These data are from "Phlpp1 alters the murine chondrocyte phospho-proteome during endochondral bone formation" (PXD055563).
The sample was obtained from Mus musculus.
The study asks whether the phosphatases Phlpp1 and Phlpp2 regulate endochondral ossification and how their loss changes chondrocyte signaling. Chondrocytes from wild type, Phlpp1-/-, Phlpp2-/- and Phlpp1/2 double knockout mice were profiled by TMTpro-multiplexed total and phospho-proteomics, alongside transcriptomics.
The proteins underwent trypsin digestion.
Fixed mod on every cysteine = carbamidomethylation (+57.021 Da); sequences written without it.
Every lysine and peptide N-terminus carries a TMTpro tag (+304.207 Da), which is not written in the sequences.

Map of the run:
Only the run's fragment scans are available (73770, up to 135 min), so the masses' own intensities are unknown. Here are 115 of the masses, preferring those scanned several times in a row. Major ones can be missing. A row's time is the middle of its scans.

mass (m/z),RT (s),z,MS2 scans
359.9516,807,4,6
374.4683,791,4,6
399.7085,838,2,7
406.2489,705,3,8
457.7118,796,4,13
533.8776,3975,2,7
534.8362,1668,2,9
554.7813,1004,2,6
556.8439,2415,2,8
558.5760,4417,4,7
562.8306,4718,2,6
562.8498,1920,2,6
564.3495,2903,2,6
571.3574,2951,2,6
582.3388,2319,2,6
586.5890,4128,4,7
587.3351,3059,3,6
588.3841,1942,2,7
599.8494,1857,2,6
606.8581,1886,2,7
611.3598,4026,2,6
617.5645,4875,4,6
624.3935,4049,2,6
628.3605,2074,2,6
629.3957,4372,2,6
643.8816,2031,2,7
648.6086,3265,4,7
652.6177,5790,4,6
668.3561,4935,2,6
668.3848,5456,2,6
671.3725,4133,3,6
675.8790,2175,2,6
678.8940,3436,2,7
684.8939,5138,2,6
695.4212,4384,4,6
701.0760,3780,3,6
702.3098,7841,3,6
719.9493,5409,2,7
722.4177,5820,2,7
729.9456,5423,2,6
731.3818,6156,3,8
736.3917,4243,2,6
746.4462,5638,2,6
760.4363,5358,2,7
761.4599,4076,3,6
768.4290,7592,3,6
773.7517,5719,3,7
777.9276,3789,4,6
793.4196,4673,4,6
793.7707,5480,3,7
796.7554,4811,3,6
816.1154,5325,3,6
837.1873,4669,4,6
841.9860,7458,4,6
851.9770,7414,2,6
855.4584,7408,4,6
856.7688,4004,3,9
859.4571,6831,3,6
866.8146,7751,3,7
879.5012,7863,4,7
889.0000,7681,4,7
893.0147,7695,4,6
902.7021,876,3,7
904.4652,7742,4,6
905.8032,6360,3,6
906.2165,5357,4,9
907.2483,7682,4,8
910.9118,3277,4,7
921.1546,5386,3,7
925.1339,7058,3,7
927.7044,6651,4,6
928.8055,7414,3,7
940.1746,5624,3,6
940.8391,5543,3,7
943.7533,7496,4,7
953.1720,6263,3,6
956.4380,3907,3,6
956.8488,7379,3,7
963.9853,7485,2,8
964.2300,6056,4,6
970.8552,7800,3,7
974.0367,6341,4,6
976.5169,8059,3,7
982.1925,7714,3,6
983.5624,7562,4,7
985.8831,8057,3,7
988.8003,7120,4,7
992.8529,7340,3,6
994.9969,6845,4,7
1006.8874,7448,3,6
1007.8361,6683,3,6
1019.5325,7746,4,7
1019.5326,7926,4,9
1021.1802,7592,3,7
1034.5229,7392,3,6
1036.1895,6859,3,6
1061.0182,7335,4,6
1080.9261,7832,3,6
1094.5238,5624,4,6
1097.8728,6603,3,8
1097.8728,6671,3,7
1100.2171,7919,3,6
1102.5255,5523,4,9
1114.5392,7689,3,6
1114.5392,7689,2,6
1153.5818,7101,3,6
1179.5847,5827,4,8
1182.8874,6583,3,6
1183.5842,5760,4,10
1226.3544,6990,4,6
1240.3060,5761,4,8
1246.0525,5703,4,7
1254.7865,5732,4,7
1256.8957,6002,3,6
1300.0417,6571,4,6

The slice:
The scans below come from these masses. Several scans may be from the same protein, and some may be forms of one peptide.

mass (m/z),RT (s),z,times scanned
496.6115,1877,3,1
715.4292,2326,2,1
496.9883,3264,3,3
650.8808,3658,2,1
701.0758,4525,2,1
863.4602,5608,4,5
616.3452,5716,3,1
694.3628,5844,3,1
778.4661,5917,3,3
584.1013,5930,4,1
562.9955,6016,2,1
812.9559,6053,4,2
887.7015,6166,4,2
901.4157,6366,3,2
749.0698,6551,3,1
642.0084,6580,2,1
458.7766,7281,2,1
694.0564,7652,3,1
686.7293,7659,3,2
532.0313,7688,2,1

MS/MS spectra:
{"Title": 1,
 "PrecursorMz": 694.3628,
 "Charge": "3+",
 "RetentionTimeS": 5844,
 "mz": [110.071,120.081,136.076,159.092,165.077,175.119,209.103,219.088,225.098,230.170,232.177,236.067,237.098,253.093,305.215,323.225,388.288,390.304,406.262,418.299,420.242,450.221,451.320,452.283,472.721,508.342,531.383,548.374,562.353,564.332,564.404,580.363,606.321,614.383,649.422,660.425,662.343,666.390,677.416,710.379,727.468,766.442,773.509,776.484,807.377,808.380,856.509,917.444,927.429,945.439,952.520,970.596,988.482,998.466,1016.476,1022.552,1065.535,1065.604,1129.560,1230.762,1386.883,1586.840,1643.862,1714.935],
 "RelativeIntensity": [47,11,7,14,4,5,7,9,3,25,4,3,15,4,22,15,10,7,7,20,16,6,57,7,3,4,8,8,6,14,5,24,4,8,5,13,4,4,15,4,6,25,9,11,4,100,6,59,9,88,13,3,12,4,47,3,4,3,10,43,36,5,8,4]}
Proposed peptides:
#1 DWSDHALWWEK 0.99
Protein: Fermitin family homolog 2 (Fermt2, Q8CIB5)
Assigned peaks: {"y1": 451.320, "y2": 580.363, "y3": 766.442, "y4": 952.520, "y5": 1065.604, "b1": 420.242, "b2": 606.321, "b4": 808.380, "b5": 945.439, "b6": 1016.476, "b7": 1129.560, "y2-H2O": 562.353, "b5-H2O": 927.429, "b6-H2O": 998.466, "a5": 917.444, "a6": 988.482, "internal-HA": 209.103, "internal-DH-CO": 225.098, "internal-DH": 253.093, "imm. H": 110.071, "imm. W": 159.092, "tag ion": 305.215}

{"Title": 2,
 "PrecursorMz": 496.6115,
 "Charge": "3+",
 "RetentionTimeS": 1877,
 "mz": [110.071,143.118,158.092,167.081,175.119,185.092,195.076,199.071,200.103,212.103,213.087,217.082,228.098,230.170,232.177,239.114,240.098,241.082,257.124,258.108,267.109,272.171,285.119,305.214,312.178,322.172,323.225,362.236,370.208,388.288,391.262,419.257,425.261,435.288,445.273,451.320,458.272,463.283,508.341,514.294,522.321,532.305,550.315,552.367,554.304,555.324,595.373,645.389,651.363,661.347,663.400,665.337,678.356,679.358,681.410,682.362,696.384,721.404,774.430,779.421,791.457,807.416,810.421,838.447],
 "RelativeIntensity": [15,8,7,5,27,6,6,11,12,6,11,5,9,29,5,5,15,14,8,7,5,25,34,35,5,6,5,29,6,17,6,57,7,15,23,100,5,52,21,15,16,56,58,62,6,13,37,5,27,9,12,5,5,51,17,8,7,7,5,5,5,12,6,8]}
Proposed peptides:
#1 GTSEQETK 0.99
Protein: CCR4-NOT transcription complex subunit 10 (Cnot10, Q8BH15)
Assigned peaks: {"y1": 451.320, "y2": 552.367, "y3": 681.410, "b1": 362.236, "b2": 463.283, "b3": 550.315, "b4": 679.358, "b5": 807.416, "y3-H2O": 663.400, "y4-H2O": 791.457, "b2-H2O": 445.273, "b3-H2O": 532.305, "b4-H2O": 661.347, "a2": 435.288, "a3": 522.321, "a4": 651.363, "a5": 779.421, "internal-SE-H2O": 199.071, "internal-SE": 217.082, "internal-EQ-H2O": 240.098, "internal-EQ": 258.108, "tag ion": 305.214}

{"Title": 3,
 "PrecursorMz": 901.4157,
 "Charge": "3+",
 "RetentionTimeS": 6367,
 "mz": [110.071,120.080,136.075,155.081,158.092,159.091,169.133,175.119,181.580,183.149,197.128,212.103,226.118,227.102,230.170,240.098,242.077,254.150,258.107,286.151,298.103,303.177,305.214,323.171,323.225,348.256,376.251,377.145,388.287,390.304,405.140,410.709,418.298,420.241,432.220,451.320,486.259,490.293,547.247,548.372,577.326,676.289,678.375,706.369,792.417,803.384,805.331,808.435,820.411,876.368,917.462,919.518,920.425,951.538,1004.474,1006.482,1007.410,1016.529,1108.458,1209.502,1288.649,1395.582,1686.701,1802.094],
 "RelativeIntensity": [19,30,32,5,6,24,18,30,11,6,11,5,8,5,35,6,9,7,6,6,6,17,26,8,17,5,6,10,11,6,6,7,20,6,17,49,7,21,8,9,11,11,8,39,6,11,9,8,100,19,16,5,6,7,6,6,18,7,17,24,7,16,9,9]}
Proposed peptides:
#1 GQSENPVGSFWTTMAEEDEQR 0.99
Protein: Cytoskeleton-associated protein 2 (Ckap2, Q3V1H1)
Assigned peaks: {"y1": 175.119, "y2": 303.177, "y3": 432.220, "y4": 547.247, "y5": 676.289, "y6": 805.331, "y7": 876.368, "y8": 1007.410, "y9": 1108.458, "y10": 1209.502, "y11": 1395.582, "y14": 1686.701, "b2": 490.293, "b3": 577.326, "b4": 706.369, "b5": 820.411, "b6": 917.462, "b7": 1016.529, "y1-NH3": 158.092, "y2-NH3": 286.151, "b5-NH3": 803.384, "a4": 678.375, "a5": 792.417, "internal-PV-CO": 169.133, "internal-PV": 197.128, "internal-NP": 212.103, "internal-EQ-H2O": 240.098, "internal-PVG": 254.150, "internal-EQ": 258.107, "imm. F": 120.080, "imm. W": 159.091, "tag ion": 305.214}

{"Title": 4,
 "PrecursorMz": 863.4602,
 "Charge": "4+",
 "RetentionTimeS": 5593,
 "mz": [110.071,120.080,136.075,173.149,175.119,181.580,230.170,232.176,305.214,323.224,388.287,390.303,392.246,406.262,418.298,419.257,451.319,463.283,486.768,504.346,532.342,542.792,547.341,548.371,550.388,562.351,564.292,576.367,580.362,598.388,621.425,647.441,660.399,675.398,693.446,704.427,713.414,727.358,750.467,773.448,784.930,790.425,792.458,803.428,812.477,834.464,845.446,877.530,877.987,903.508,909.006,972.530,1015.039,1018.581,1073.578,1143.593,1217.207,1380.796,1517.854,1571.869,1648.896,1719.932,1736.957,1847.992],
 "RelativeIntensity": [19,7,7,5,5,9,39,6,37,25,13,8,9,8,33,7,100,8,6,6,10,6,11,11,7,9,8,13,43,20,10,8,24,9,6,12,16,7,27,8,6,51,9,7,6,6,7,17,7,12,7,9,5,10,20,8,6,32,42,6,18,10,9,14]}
Proposed peptides:
#1 LEQDLSTIQSIQRPDAEGASEQGLEK 0.90
Protein: Protein CASP (Cux1, P70403)
Assigned peaks: {"y1": 451.319, "y2": 580.362, "y3": 693.446, "y4": 750.467, "b1": 418.298, "b2": 547.341, "b3": 675.398, "b4": 790.425, "b5": 903.508, "b13^2+": 909.006, "b15^2+": 1015.039, "b18^2+": 1143.593, "y2-H2O": 562.351, "b6-H2O": 972.530, "b7-H2O": 1073.578, "a1": 390.303, "tag ion": 305.214}

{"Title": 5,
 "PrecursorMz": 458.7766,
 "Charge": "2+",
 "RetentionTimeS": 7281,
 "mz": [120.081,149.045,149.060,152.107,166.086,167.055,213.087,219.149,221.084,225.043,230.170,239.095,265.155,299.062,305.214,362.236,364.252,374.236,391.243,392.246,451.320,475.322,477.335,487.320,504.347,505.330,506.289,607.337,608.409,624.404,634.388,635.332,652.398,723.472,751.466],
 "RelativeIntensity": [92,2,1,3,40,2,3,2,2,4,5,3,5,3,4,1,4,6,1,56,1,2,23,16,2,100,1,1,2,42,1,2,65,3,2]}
Proposed peptides: no confident match

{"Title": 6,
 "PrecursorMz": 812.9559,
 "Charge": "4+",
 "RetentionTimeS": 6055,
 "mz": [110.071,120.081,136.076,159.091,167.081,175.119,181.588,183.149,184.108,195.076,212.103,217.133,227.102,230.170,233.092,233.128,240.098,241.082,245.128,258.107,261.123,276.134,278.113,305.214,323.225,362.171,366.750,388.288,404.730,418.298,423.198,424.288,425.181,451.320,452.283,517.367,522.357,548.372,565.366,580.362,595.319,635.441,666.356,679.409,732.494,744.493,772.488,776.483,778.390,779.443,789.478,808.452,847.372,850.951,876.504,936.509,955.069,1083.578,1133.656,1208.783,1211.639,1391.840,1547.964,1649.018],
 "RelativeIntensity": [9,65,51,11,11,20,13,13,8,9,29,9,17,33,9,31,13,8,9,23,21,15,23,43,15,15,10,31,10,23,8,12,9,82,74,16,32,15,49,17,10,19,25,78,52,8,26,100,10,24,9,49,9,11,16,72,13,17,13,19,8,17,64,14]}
Proposed peptides:
#1 FLNEQFQEPYTPELKPVEK 0.99
Protein: Activating signal cointegrator 1 complex subunit 3 (Ascc3, E9PZJ8)
Assigned peaks: {"y1": 451.320, "y2": 580.362, "y4": 776.483, "y5": 1208.783, "y8": 1547.964, "y9": 1649.018, "y11^2+": 955.069, "b1": 452.283, "b2": 565.366, "b3": 679.409, "b4": 808.452, "b5": 936.509, "b6": 1083.578, "b7": 1211.639, "a1": 424.288, "internal-EP": 227.102, "internal-PY-CO": 233.128, "internal-EQ-H2O": 240.098, "internal-EQ": 258.107, "internal-PY": 261.123, "internal-QF": 276.134, "internal-PYT": 362.171, "internal-PELK": 772.488, "imm. F": 120.081, "imm. Y": 136.076, "tag ion": 305.214}

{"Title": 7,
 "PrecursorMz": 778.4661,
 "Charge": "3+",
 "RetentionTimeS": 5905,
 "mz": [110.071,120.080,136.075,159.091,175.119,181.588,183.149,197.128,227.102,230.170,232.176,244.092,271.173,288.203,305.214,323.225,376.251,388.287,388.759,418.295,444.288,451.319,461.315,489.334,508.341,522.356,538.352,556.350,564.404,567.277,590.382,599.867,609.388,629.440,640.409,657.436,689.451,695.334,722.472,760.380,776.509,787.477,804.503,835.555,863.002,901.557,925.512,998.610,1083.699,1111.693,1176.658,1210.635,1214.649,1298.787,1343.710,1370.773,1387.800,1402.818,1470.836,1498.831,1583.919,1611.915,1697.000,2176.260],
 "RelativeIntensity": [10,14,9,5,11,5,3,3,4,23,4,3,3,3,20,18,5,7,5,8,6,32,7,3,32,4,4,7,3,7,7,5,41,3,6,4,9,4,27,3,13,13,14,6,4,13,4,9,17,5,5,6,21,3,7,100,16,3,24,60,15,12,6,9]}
Proposed peptides:
#1 RPVFPPLSGDQLLTGK 0.99
Protein: RNA-binding protein PNO1 (Pno1, Q9CPS7)
Assigned peaks: {"y1": 451.319, "y2": 508.341, "y3": 609.388, "y4": 722.472, "y5": 835.555, "b1": 461.315, "b3": 657.436, "b4": 804.503, "b5": 901.557, "b6": 998.610, "b7": 1111.693, "b7^2+": 556.350, "b8^2+": 599.867, "b10": 1370.773, "b11": 1498.831, "b12": 1611.915, "b13^2+": 863.002, "b2-NH3^2+": 271.173, "b3-NH3": 640.409, "b4-NH3": 787.477, "a3": 629.440, "a4": 776.509, "a7": 1083.699, "a11": 1470.836, "a12": 1583.919, "internal-PV": 197.128, "internal-DQ": 244.092, "internal-PPLSGD": 567.277, "imm. F": 120.080, "tag ion": 305.214}

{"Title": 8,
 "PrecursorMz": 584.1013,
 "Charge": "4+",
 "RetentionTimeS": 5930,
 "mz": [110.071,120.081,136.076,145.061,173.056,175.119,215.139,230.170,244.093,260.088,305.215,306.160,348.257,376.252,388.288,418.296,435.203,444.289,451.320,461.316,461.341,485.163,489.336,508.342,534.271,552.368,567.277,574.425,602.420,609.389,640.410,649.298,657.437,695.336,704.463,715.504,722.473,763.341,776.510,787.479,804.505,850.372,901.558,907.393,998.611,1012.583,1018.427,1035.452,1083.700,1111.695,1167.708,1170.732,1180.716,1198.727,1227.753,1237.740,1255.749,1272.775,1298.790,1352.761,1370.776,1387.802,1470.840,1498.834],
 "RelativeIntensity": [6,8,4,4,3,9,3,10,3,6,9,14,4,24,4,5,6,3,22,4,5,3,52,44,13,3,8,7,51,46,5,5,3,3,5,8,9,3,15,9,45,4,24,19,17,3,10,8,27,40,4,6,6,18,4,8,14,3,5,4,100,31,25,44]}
The same neutral mass as scan 7, in a different charge state and at about the same time. The peaks in common include that scan's b6, b7, b10, b11, y1, y2, y3 and y4.
Proposed peptides:
#1 RPVFPPLSGDQLLTGK 0.99
Protein: RNA-binding protein PNO1 (Pno1, Q9CPS7)
Assigned peaks: {"y1": 451.320, "y2": 508.342, "y3": 609.389, "y4": 722.473, "b1": 461.316, "b3": 657.437, "b4": 804.505, "b5": 901.558, "b6": 998.611, "b7": 1111.695, "b8": 1198.727, "b9": 1255.749, "b10": 1370.776, "b11": 1498.834, "y4-H2O": 704.463, "b3-NH3": 640.410, "b4-NH3": 787.479, "b8-H2O": 1180.716, "b9-H2O": 1237.740, "b10-H2O": 1352.761, "a4": 776.510, "a7": 1083.700, "a8": 1170.732, "a9": 1227.753, "a11": 1470.840, "internal-SG": 145.061, "internal-GD": 173.056, "internal-LT": 215.139, "internal-DQ": 244.093, "internal-SGD": 260.088, "internal-PPLSGD": 567.277, "imm. F": 120.081, "tag ion": 305.215}

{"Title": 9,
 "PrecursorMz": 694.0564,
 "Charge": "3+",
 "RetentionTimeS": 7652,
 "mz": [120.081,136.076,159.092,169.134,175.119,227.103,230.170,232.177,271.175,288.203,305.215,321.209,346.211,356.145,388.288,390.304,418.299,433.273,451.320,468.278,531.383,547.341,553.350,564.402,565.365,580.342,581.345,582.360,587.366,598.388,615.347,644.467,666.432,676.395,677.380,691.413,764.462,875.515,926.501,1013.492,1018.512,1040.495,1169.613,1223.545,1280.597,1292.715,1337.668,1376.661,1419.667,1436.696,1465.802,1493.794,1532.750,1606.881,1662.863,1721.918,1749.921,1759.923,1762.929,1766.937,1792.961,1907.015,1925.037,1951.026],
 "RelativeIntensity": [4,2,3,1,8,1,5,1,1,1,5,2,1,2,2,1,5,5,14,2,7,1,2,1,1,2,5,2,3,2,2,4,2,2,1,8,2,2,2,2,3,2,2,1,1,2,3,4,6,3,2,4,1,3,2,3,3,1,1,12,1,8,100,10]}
Proposed peptides:
#1 LLIPVAEGMNEIWLR with a sodium ion in place of a proton (+21.982 Da) (unlocalised) 0.90
Protein: Fermitin family homolog 2 (Fermt2, Q8CIB5)
Assigned peaks: {"y1": 175.119, "y2": 288.203, "y4": 587.366, "y8": 1018.512, "y12": 1436.696, "y14": 1662.863, "b1": 418.299, "b2": 531.383, "b3": 644.467, "b11": 1493.794, "b12": 1606.881, "b13": 1792.961, "y2-NH3": 271.175, "y10-NH3": 1223.545, "y12-NH3": 1419.667, "y13-NH3": 1532.750, "a1": 390.304, "a11": 1465.802, "imm. W": 159.092, "tag ion": 305.215}

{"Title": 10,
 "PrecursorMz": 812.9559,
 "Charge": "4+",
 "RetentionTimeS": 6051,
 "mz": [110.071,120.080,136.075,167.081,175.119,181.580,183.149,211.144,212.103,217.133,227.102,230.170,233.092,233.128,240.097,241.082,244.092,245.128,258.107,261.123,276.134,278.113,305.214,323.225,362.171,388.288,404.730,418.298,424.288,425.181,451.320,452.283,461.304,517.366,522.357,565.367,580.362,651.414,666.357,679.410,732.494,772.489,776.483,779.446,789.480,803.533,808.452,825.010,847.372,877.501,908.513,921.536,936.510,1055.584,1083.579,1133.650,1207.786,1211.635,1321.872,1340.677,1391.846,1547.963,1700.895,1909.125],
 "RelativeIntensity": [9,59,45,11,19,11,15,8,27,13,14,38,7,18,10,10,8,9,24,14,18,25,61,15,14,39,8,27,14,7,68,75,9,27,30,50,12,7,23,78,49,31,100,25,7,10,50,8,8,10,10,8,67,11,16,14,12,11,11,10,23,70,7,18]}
The same precursor as scan 6 and at about the same time. The peaks in common include scan 6's b4, b5, b6, b7, y1, y2, y4 and y8.
Proposed peptides:
#1 FLNEQFQEPYTPELKPVEK 0.99
Protein: Activating signal cointegrator 1 complex subunit 3 (Ascc3, E9PZJ8)
Assigned peaks: {"y1": 451.320, "y2": 580.362, "y4": 776.483, "y6": 1321.872, "y8": 1547.963, "y9^2+": 825.010, "y11": 1909.125, "b1": 452.283, "b2": 565.367, "b3": 679.410, "b4": 808.452, "b5": 936.510, "b6": 1083.579, "b7": 1211.635, "b8": 1340.677, "a1": 424.288, "a3": 651.414, "a5": 908.513, "a6": 1055.584, "internal-EP": 227.102, "internal-PY-CO": 233.128, "internal-EQ-H2O": 240.097, "internal-NE": 244.092, "internal-EQ": 258.107, "internal-PY": 261.123, "internal-QF": 276.134, "internal-PYT": 362.171, "internal-PELK": 772.489, "imm. F": 120.080, "imm. Y": 136.075, "tag ion": 305.214}

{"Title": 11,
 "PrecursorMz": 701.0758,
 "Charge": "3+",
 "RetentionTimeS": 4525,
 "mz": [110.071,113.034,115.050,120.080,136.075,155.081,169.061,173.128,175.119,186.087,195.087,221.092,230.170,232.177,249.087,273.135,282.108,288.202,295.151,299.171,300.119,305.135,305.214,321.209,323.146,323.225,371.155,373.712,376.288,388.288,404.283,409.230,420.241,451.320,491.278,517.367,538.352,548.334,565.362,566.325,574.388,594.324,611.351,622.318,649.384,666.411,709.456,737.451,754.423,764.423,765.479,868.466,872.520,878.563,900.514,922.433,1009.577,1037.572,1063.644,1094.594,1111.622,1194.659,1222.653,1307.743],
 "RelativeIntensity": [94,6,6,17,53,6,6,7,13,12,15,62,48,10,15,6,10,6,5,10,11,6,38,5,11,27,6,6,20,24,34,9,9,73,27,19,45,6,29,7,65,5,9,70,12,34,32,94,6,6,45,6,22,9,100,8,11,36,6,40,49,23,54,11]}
Proposed peptides:
#1 VLGYYHGQIVQSK selected as M+1 0.99
Protein: Cytoskeleton-associated protein 2 (Ckap2, Q3V1H1)
Assigned peaks: {"y1": 451.320, "y2": 538.352, "y3": 666.411, "y4": 765.479, "y5": 878.563, "y7": 1063.644, "b1": 404.283, "b2": 517.367, "b3": 574.388, "b4": 737.451, "b5": 900.514, "b6": 1037.572, "b7": 1094.594, "b8": 1222.653, "y3-NH3": 649.384, "a1": 376.288, "a4": 709.456, "a5": 872.520, "a6": 1009.577, "a8": 1194.659, "internal-GQ": 186.087, "internal-HG": 195.087, "internal-GY": 221.092, "internal-GQI": 299.171, "internal-HGQ": 323.146, "imm. H": 110.071, "imm. Y": 136.075, "tag ion": 305.214}

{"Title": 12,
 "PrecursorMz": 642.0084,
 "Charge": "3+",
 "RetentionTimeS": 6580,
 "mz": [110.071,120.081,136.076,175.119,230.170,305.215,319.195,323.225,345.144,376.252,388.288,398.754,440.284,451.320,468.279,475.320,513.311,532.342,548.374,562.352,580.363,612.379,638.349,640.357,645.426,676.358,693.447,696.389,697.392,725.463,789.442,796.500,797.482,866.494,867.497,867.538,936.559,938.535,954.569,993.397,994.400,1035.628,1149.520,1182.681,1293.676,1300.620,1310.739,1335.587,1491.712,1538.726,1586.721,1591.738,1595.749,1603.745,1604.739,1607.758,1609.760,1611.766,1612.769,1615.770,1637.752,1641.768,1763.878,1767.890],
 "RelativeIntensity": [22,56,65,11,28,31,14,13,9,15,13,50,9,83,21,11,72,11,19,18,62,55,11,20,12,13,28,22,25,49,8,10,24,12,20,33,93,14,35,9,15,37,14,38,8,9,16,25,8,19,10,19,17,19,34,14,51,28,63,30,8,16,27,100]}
Proposed peptides:
#1 YYSFFDLNPK, carrying a sodium ion in place of a proton (+21.982 Da) at an undetermined site 0.50
Protein: Fermitin family homolog 2 (Fermt2, Q8CIB5), if the peptide is right
Assigned peaks: {"y1": 451.320, "y2": 548.374, "y8": 1293.676, "b1": 468.279, "b6": 1149.520, "a1": 440.284, "imm. F": 120.081, "imm. Y": 136.076, "tag ion": 305.215}

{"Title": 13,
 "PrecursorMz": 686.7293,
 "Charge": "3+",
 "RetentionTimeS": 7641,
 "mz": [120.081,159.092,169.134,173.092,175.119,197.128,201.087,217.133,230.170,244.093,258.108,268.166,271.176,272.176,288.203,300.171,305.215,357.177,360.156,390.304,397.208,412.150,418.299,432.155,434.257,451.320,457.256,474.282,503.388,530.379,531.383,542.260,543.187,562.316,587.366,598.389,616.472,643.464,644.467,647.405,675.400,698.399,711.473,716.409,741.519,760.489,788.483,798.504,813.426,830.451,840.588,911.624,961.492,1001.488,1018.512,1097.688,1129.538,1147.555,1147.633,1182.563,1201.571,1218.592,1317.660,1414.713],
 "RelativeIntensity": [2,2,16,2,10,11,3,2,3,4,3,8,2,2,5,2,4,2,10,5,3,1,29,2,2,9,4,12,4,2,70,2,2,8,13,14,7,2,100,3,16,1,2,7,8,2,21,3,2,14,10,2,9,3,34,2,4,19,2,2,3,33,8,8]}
Compared with scan 9, the neutral mass is about 21.98 Da lighter. Recurring here: scan 9's b1, b2, b3, y1, y2, y4 and y8. Shifted by that mass: that scan's y12 to 1414.713.
Proposed peptides:
#1 LLIPVAEGMNEIWLR 0.99
Protein: Fermitin family homolog 2 (Fermt2, Q8CIB5)
Assigned peaks: {"y1": 175.119, "y2": 288.203, "y3": 474.282, "y4": 587.366, "y5": 716.409, "y6": 830.451, "y7": 961.492, "y8": 1018.512, "y9": 1147.555, "y10": 1218.592, "y11": 1317.660, "y12": 1414.713, "b1": 418.299, "b2": 531.383, "b3": 644.467, "b4": 741.519, "b5": 840.588, "b6": 911.624, "b8": 1097.688, "y2-NH3": 271.176, "y3-NH3": 457.256, "y5-H2O": 698.399, "y6-NH3": 813.426, "y8-NH3": 1001.488, "y9-H2O": 1129.538, "y10-NH3": 1201.571, "a1": 390.304, "a2": 503.388, "a3": 616.472, "internal-PV-CO": 169.134, "internal-AE-CO": 173.092, "internal-PV": 197.128, "internal-AE": 201.087, "internal-NE": 244.093, "internal-AEG": 258.108, "internal-PVA": 268.166, "internal-IW-CO": 272.176, "internal-IW": 300.171, "internal-NEI": 357.177, "internal-PVAE": 397.208, "internal-EGMN": 432.155, "imm. W": 159.092, "tag ion": 305.215}
Likely co-fragmented peptide: EQLLPFDLSIFK, charge 3, m/z 686.74; its peaks: y1 451.320, b2 562.316, y2 598.389, b3 675.400, y3 711.473, b4 788.483, y4 798.504, b7 1147.633

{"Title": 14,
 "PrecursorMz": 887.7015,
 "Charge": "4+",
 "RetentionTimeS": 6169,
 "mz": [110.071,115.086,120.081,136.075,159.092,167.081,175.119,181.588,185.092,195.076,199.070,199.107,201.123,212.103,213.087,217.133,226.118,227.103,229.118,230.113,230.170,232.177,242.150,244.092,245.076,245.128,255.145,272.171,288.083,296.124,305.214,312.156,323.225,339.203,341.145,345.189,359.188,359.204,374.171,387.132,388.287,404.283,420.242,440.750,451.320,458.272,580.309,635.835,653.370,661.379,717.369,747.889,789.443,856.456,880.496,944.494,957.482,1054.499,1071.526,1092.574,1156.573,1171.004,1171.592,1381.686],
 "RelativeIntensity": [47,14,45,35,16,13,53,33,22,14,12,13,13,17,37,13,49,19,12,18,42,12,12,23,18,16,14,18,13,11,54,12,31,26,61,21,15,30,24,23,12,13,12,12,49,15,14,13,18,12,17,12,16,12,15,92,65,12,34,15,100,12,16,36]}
Proposed peptides:
#1 M[Oxidation]QHLNPDPQLIPDQITTDVNPECLVSPR 0.90
Protein: Fermitin family homolog 2 (Fermt2, Q8CIB5)
Assigned peaks: {"y1": 175.119, "y2": 272.171, "y3": 359.204, "y4": 458.272, "y8": 957.482, "y9": 1071.526, "b2": 580.309, "b3": 717.369, "b3^2+": 359.188, "b5": 944.494, "b7": 1156.573, "b9": 1381.686, "b10^2+": 747.889, "y2-NH3": 255.145, "y9-NH3": 1054.499, "b3-CH4SO": 653.370, "b5-CH4SO": 880.496, "b7-CH4SO": 1092.574, "internal-PQL": 339.203, "internal-DPQ": 341.145, "internal-PEC": 387.132, "imm. H": 110.071, "tag ion": 305.214}

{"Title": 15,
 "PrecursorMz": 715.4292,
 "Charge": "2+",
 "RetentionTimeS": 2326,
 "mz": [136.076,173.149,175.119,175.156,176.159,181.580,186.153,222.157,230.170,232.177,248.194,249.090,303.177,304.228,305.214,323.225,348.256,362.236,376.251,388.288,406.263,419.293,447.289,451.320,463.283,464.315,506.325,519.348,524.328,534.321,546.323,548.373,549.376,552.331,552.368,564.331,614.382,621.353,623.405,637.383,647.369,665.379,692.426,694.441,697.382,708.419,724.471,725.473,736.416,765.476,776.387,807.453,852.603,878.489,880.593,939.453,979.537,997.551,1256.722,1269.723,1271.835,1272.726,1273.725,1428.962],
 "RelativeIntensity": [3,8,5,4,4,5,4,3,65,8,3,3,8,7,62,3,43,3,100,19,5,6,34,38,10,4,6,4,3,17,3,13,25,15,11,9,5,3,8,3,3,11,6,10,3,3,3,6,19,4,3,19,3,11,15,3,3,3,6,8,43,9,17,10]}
Proposed peptides:
#1 ASTTAAATK 0.99
Protein: Cytoskeleton-associated protein 2 (Ckap2, Q3V1H1)
Assigned peaks: {"y1": 451.320, "y2": 552.368, "y3": 623.405, "y4": 694.441, "y5": 765.476, "b1": 376.251, "b2": 463.283, "b3": 564.331, "b4": 665.379, "b5": 736.416, "b6": 807.453, "b7": 878.489, "b8": 979.537, "b3-H2O": 546.323, "b4-H2O": 647.369, "a1": 348.256, "a4": 637.383, "a5": 708.419, "tag ion": 305.214}

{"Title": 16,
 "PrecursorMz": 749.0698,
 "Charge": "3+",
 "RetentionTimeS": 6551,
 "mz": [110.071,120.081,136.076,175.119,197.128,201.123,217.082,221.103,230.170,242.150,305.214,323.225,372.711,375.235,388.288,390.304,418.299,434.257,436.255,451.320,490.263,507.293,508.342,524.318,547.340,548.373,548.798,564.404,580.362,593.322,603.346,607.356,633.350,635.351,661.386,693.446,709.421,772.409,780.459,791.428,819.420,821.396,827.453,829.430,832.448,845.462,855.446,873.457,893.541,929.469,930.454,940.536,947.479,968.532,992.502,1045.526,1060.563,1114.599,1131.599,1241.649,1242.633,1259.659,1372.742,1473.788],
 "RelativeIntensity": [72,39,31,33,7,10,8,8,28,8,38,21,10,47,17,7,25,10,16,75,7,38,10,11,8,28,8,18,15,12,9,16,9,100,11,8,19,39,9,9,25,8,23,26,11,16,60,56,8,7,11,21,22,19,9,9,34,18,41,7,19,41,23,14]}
Proposed peptides:
#1 MAQHTIQALQSELDSLR 0.99
Protein: Protein CASP (Cux1, P70403)
Assigned peaks: {"y1": 175.119, "y3": 375.235, "y4": 490.263, "y5": 603.346, "y7": 819.420, "y8": 947.479, "y9": 1060.563, "y10": 1131.599, "y11": 1259.659, "y12": 1372.742, "y13": 1473.788, "b1": 436.255, "b2": 507.293, "b3": 635.351, "b4": 772.409, "b5": 873.457, "b7": 1114.599, "b8^2+": 593.322, "y8-H2O": 929.469, "y8-NH3": 930.454, "y11-H2O": 1241.649, "y11-NH3": 1242.633, "b5-H2O": 855.446, "b6-H2O": 968.532, "b7-H2O^2+": 548.798, "a3": 607.356, "a5": 845.462, "internal-SL": 201.123, "internal-SE": 217.082, "internal-IQ": 242.150, "imm. H": 110.071, "tag ion": 305.214}

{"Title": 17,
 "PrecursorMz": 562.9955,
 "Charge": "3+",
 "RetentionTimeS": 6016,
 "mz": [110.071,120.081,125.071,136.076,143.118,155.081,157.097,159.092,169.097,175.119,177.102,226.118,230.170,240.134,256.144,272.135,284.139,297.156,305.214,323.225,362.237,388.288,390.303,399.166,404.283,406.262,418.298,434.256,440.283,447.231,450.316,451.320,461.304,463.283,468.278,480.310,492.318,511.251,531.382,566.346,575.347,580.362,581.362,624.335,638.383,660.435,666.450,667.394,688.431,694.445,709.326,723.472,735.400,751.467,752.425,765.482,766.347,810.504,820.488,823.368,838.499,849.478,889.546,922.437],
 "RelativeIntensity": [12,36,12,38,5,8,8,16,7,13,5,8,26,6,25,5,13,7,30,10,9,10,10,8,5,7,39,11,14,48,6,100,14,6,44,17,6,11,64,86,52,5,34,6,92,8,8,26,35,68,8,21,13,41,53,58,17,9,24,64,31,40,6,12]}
Proposed peptides:
#1 YLGLSPWDK 0.99
Protein: Protein CASP (Cux1, P70403)
Assigned peaks: {"y1": 451.320, "y2": 566.346, "y3": 752.425, "y4": 849.478, "b1": 468.278, "b2": 581.362, "b3": 638.383, "b4": 751.467, "b5": 838.499, "y3-NH3": 735.400, "b5-H2O": 820.488, "a1": 440.283, "a4": 723.472, "a5": 810.504, "internal-PW-CO": 256.144, "internal-PW": 284.139, "internal-PWD": 399.166, "imm. Y": 136.076, "imm. W": 159.092, "tag ion": 305.214}

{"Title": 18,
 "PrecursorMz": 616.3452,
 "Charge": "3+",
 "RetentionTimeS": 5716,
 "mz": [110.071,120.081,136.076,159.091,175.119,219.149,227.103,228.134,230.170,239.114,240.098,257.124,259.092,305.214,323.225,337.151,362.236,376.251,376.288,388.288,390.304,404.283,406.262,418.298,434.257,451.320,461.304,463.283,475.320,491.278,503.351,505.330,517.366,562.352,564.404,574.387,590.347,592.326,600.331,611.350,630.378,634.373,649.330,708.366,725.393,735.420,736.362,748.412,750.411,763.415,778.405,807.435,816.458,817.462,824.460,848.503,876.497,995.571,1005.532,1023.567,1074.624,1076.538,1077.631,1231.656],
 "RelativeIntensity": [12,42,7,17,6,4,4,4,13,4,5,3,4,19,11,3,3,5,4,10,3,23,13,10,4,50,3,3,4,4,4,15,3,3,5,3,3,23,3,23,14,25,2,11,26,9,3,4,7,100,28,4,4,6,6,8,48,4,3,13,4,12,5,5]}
Proposed peptides:
#1 TVEELFVNCK 0.99
Protein: Activating signal cointegrator 1 complex subunit 3 (Ascc3, E9PZJ8)
Assigned peaks: {"y1": 451.320, "y2": 611.350, "y3": 725.393, "y4": 824.460, "b1": 406.262, "b2": 505.330, "b3": 634.373, "b4": 763.415, "b5": 876.497, "b6": 1023.567, "y3-NH3": 708.366, "y4-NH3": 807.435, "a4": 735.420, "a5": 848.503, "a6": 995.571, "internal-EE": 259.092, "imm. F": 120.081, "tag ion": 305.214}

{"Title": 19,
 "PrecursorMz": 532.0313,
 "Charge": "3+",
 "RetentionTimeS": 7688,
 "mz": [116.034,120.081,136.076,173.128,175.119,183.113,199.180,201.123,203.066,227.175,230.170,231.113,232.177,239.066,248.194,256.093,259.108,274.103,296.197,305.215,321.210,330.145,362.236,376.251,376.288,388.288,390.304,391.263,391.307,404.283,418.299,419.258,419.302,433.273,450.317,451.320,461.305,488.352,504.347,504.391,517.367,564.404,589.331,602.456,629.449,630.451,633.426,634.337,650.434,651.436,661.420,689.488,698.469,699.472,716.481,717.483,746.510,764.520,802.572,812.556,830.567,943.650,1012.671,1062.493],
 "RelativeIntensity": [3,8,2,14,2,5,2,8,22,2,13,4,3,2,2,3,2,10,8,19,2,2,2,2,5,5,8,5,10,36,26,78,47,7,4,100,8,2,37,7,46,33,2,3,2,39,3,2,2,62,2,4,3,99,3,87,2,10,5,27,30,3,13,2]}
Proposed peptides:
#1 VLLSLLSIK 0.99
Protein: DDB1- and CUL4-associated factor 1 (Dcaf1, Q80TR8)
Assigned peaks: {"y1": 451.320, "y2": 564.404, "y3": 651.436, "y4": 764.520, "b1": 404.283, "b2": 517.367, "b3": 630.451, "b4": 717.483, "b5": 830.567, "b6": 943.650, "y3-H2O": 633.426, "y4-H2O": 746.510, "b4-H2O": 699.472, "b5-H2O": 812.556, "b7-H2O": 1012.671, "a1": 376.288, "a3": 602.456, "a4": 689.488, "a5": 802.572, "internal-LS-CO": 173.128, "internal-LS-H2O": 183.113, "internal-LL-CO": 199.180, "internal-LS": 201.123, "internal-LL": 227.175, "tag ion": 305.215}

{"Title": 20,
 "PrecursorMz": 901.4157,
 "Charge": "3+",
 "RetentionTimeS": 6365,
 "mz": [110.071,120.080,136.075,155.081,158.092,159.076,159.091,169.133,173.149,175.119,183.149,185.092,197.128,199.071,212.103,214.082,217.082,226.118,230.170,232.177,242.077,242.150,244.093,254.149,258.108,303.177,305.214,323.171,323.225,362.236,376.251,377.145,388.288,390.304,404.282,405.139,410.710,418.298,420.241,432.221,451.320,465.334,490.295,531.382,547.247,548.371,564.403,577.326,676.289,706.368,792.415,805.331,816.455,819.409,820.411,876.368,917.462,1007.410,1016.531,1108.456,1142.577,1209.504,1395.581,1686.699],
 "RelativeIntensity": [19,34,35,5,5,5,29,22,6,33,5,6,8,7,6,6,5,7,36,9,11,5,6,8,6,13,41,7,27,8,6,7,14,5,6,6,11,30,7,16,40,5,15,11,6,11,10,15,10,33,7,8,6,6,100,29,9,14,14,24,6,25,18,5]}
Same precursor as scan 3 and at about the same time. The peaks in common include scan 3's y5, y6, y7, y8, y9, y10, y11 and y14.
Proposed peptides:
#1 GQSENPVGSFWTTMAEEDEQR 0.99
Protein: Cytoskeleton-associated protein 2 (Ckap2, Q3V1H1)
Assigned peaks: {"y1": 175.119, "y2": 303.177, "y3": 432.221, "y4": 547.247, "y5": 676.289, "y6": 805.331, "y7": 876.368, "y8": 1007.410, "y9": 1108.456, "y10": 1209.504, "y11": 1395.581, "y14": 1686.699, "b1": 362.236, "b2": 490.295, "b3": 577.326, "b4": 706.368, "b5": 820.411, "b6": 917.462, "b7": 1016.531, "y1-NH3": 158.092, "b9-H2O": 1142.577, "a5": 792.415, "internal-PV-CO": 169.133, "internal-PV": 197.128, "internal-SE-H2O": 199.071, "internal-NP": 212.103, "internal-SE": 217.082, "internal-EN": 244.093, "internal-PVG": 254.149, "internal-EQ": 258.108, "imm. F": 120.080, "imm. W": 159.091, "tag ion": 305.214}

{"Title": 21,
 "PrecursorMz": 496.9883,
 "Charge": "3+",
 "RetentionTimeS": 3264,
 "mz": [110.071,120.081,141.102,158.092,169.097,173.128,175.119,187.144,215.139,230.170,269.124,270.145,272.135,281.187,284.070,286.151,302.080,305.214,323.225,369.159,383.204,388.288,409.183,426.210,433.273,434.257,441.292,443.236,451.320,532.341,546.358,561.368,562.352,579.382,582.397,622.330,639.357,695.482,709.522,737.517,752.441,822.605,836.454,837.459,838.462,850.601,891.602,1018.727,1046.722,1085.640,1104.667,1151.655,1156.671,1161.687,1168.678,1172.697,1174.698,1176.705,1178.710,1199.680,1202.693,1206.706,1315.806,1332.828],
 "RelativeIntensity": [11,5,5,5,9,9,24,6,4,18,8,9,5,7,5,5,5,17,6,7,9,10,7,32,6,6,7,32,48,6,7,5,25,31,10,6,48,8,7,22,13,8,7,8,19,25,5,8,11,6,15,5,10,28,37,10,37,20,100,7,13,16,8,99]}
Proposed peptides:
#1 KIPVPGNR 0.70
Protein: RNA-binding protein PNO1 (Pno1, Q9CPS7), if the peptide is right
Assigned peaks: {"y1": 175.119, "y4": 443.236, "y6": 639.357, "y7": 752.441, "b1": 737.517, "b2": 850.601, "b4": 1046.722, "y1-NH3": 158.092, "y2-NH3": 272.135, "y4-NH3": 426.210, "y6-NH3": 622.330, "a1": 709.522, "a2": 822.605, "a4": 1018.727, "internal-PGN": 269.124, "tag ion": 305.214}

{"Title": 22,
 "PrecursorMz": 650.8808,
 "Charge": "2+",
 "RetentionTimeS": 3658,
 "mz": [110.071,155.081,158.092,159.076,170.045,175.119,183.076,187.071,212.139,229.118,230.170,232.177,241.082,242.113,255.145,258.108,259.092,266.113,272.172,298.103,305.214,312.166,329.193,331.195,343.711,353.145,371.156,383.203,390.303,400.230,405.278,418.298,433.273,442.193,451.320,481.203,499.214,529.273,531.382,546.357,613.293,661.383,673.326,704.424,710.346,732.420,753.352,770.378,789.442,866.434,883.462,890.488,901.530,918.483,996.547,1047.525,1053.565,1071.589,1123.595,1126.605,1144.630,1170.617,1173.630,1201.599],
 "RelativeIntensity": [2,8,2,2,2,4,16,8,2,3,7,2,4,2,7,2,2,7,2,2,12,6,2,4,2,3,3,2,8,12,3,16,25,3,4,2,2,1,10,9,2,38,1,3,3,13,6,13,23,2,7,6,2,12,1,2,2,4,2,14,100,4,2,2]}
Proposed peptides:
#1 ILPGSEAGPR 0.99
Protein: Endoglin (Eng, Q63961)
Assigned peaks: {"y1": 175.119, "y2": 272.172, "y3": 329.193, "y4": 400.230, "y5": 529.273, "y7": 673.326, "y8": 770.378, "y9": 883.462, "b1": 418.298, "b2": 531.382, "b6": 901.530, "y1-NH3": 158.092, "y2-NH3": 255.145, "y3-NH3": 312.166, "y4-NH3": 383.203, "y8-NH3": 753.352, "y9-NH3": 866.434, "a1": 390.303, "internal-PGS": 242.113, "internal-EAG": 258.108, "internal-PGSE": 371.156, "internal-PGSEA": 442.193, "internal-PGSEAG": 499.214, "tag ion": 305.214}

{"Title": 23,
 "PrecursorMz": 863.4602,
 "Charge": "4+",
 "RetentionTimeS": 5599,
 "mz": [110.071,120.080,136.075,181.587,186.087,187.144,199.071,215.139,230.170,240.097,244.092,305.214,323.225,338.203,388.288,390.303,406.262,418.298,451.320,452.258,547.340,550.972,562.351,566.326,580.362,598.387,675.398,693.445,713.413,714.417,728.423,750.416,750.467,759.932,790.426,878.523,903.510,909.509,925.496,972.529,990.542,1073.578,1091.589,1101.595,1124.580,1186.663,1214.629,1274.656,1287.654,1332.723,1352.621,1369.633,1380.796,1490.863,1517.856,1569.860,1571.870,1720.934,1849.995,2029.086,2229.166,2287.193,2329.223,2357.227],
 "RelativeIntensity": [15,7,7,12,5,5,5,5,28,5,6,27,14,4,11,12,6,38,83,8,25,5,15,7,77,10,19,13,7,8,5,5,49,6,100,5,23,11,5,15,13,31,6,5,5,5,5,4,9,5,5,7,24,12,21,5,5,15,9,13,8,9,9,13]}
The same precursor as scan 4 and at about the same time. The peaks in common include that scan's b2, b3, b4, b5, y1, y2, y3 and y4.
Proposed peptides:
#1 LEQDLSTIQSIQRPDAEGASEQGLEK 0.99
Protein: Protein CASP (Cux1, P70403)
Assigned peaks: {"y1": 451.320, "y2": 580.362, "y3": 693.445, "y4": 750.467, "y5": 878.523, "y21^2+": 1274.656, "b1": 418.298, "b2": 547.340, "b3": 675.398, "b4": 790.426, "b5": 903.510, "b6": 990.542, "b7": 1091.589, "b9": 1332.723, "b15": 2029.086, "b17": 2229.166, "b19": 2357.227, "y2-H2O": 562.351, "b6-H2O": 972.529, "b7-H2O": 1073.578, "b8-H2O": 1186.663, "a1": 390.303, "a19": 2329.223, "internal-QG": 186.087, "internal-TI-CO": 187.144, "internal-TI": 215.139, "internal-QD": 244.092, "tag ion": 305.214}

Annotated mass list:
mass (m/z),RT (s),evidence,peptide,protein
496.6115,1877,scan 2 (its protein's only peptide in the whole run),GTSEQETK,Cnot10 (rests on one peptide)
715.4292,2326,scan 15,ASTTAAATK,Ckap2
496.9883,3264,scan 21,KIPVPGNR (uncertain),"Pno1, if the peptide is right"
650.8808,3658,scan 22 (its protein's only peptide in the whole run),ILPGSEAGPR,Eng (rests on one peptide)
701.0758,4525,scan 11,VLGYYHGQIVQSK selected as M+1,Ckap2
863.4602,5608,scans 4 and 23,LEQDLSTIQSIQRPDAEGASEQGLEK,Cux1
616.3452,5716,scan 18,TVEELFVNCK,Ascc3
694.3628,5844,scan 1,DWSDHALWWEK,Fermt2
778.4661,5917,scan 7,RPVFPPLSGDQLLTGK,Pno1
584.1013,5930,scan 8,RPVFPPLSGDQLLTGK,Pno1
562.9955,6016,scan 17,YLGLSPWDK,Cux1
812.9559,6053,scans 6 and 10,FLNEQFQEPYTPELKPVEK,Ascc3
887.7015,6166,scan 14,M[Oxidation]QHLNPDPQLIPDQITTDVNPECLVSPR,Fermt2
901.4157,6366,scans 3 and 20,GQSENPVGSFWTTMAEEDEQR,Ckap2
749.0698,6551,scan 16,MAQHTIQALQSELDSLR,Cux1
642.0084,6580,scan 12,"YYSFFDLNPK, carrying a sodium ion in place of a proton (+21.982 Da) at an undetermined site (uncertain)","Fermt2, if the peptide is right"
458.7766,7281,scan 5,unassigned,-
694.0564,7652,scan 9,"LLIPVAEGMNEIWLR and a sodium ion in place of a proton (+21.982 Da), position not fixed by the fragments",Fermt2
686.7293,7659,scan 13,LLIPVAEGMNEIWLR,Fermt2
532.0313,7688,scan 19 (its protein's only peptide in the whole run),VLLSLLSIK,Dcaf1 (rests on one peptide)

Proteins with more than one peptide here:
- Scans 1, 9, 13 and 14: 3 peptides of Fermitin family homolog 2 (Fermt2, Q8CIB5). These scans cover residues 57-67, 443-457 and 498-525 of its 680 residues. Scan 12 may belong here too.
- Scans 3, 11, 15 and 20: 3 peptides of Cytoskeleton-associated protein 2 (Ckap2, Q3V1H1). These scans cover residues 171-183, 226-234 and 386-406 of its 664 residues.
- Scans 4, 16, 17 and 23: 3 peptides of Protein CASP (Cux1, P70403). These scans cover residues 445-470, 525-541 and 594-602 of its 678 residues.
- Scans 6, 10 and 18: 2 peptides of Activating signal cointegrator 1 complex subunit 3 (Ascc3, E9PZJ8). These scans cover residues 199-217 and 1631-1640 of its 2198 residues.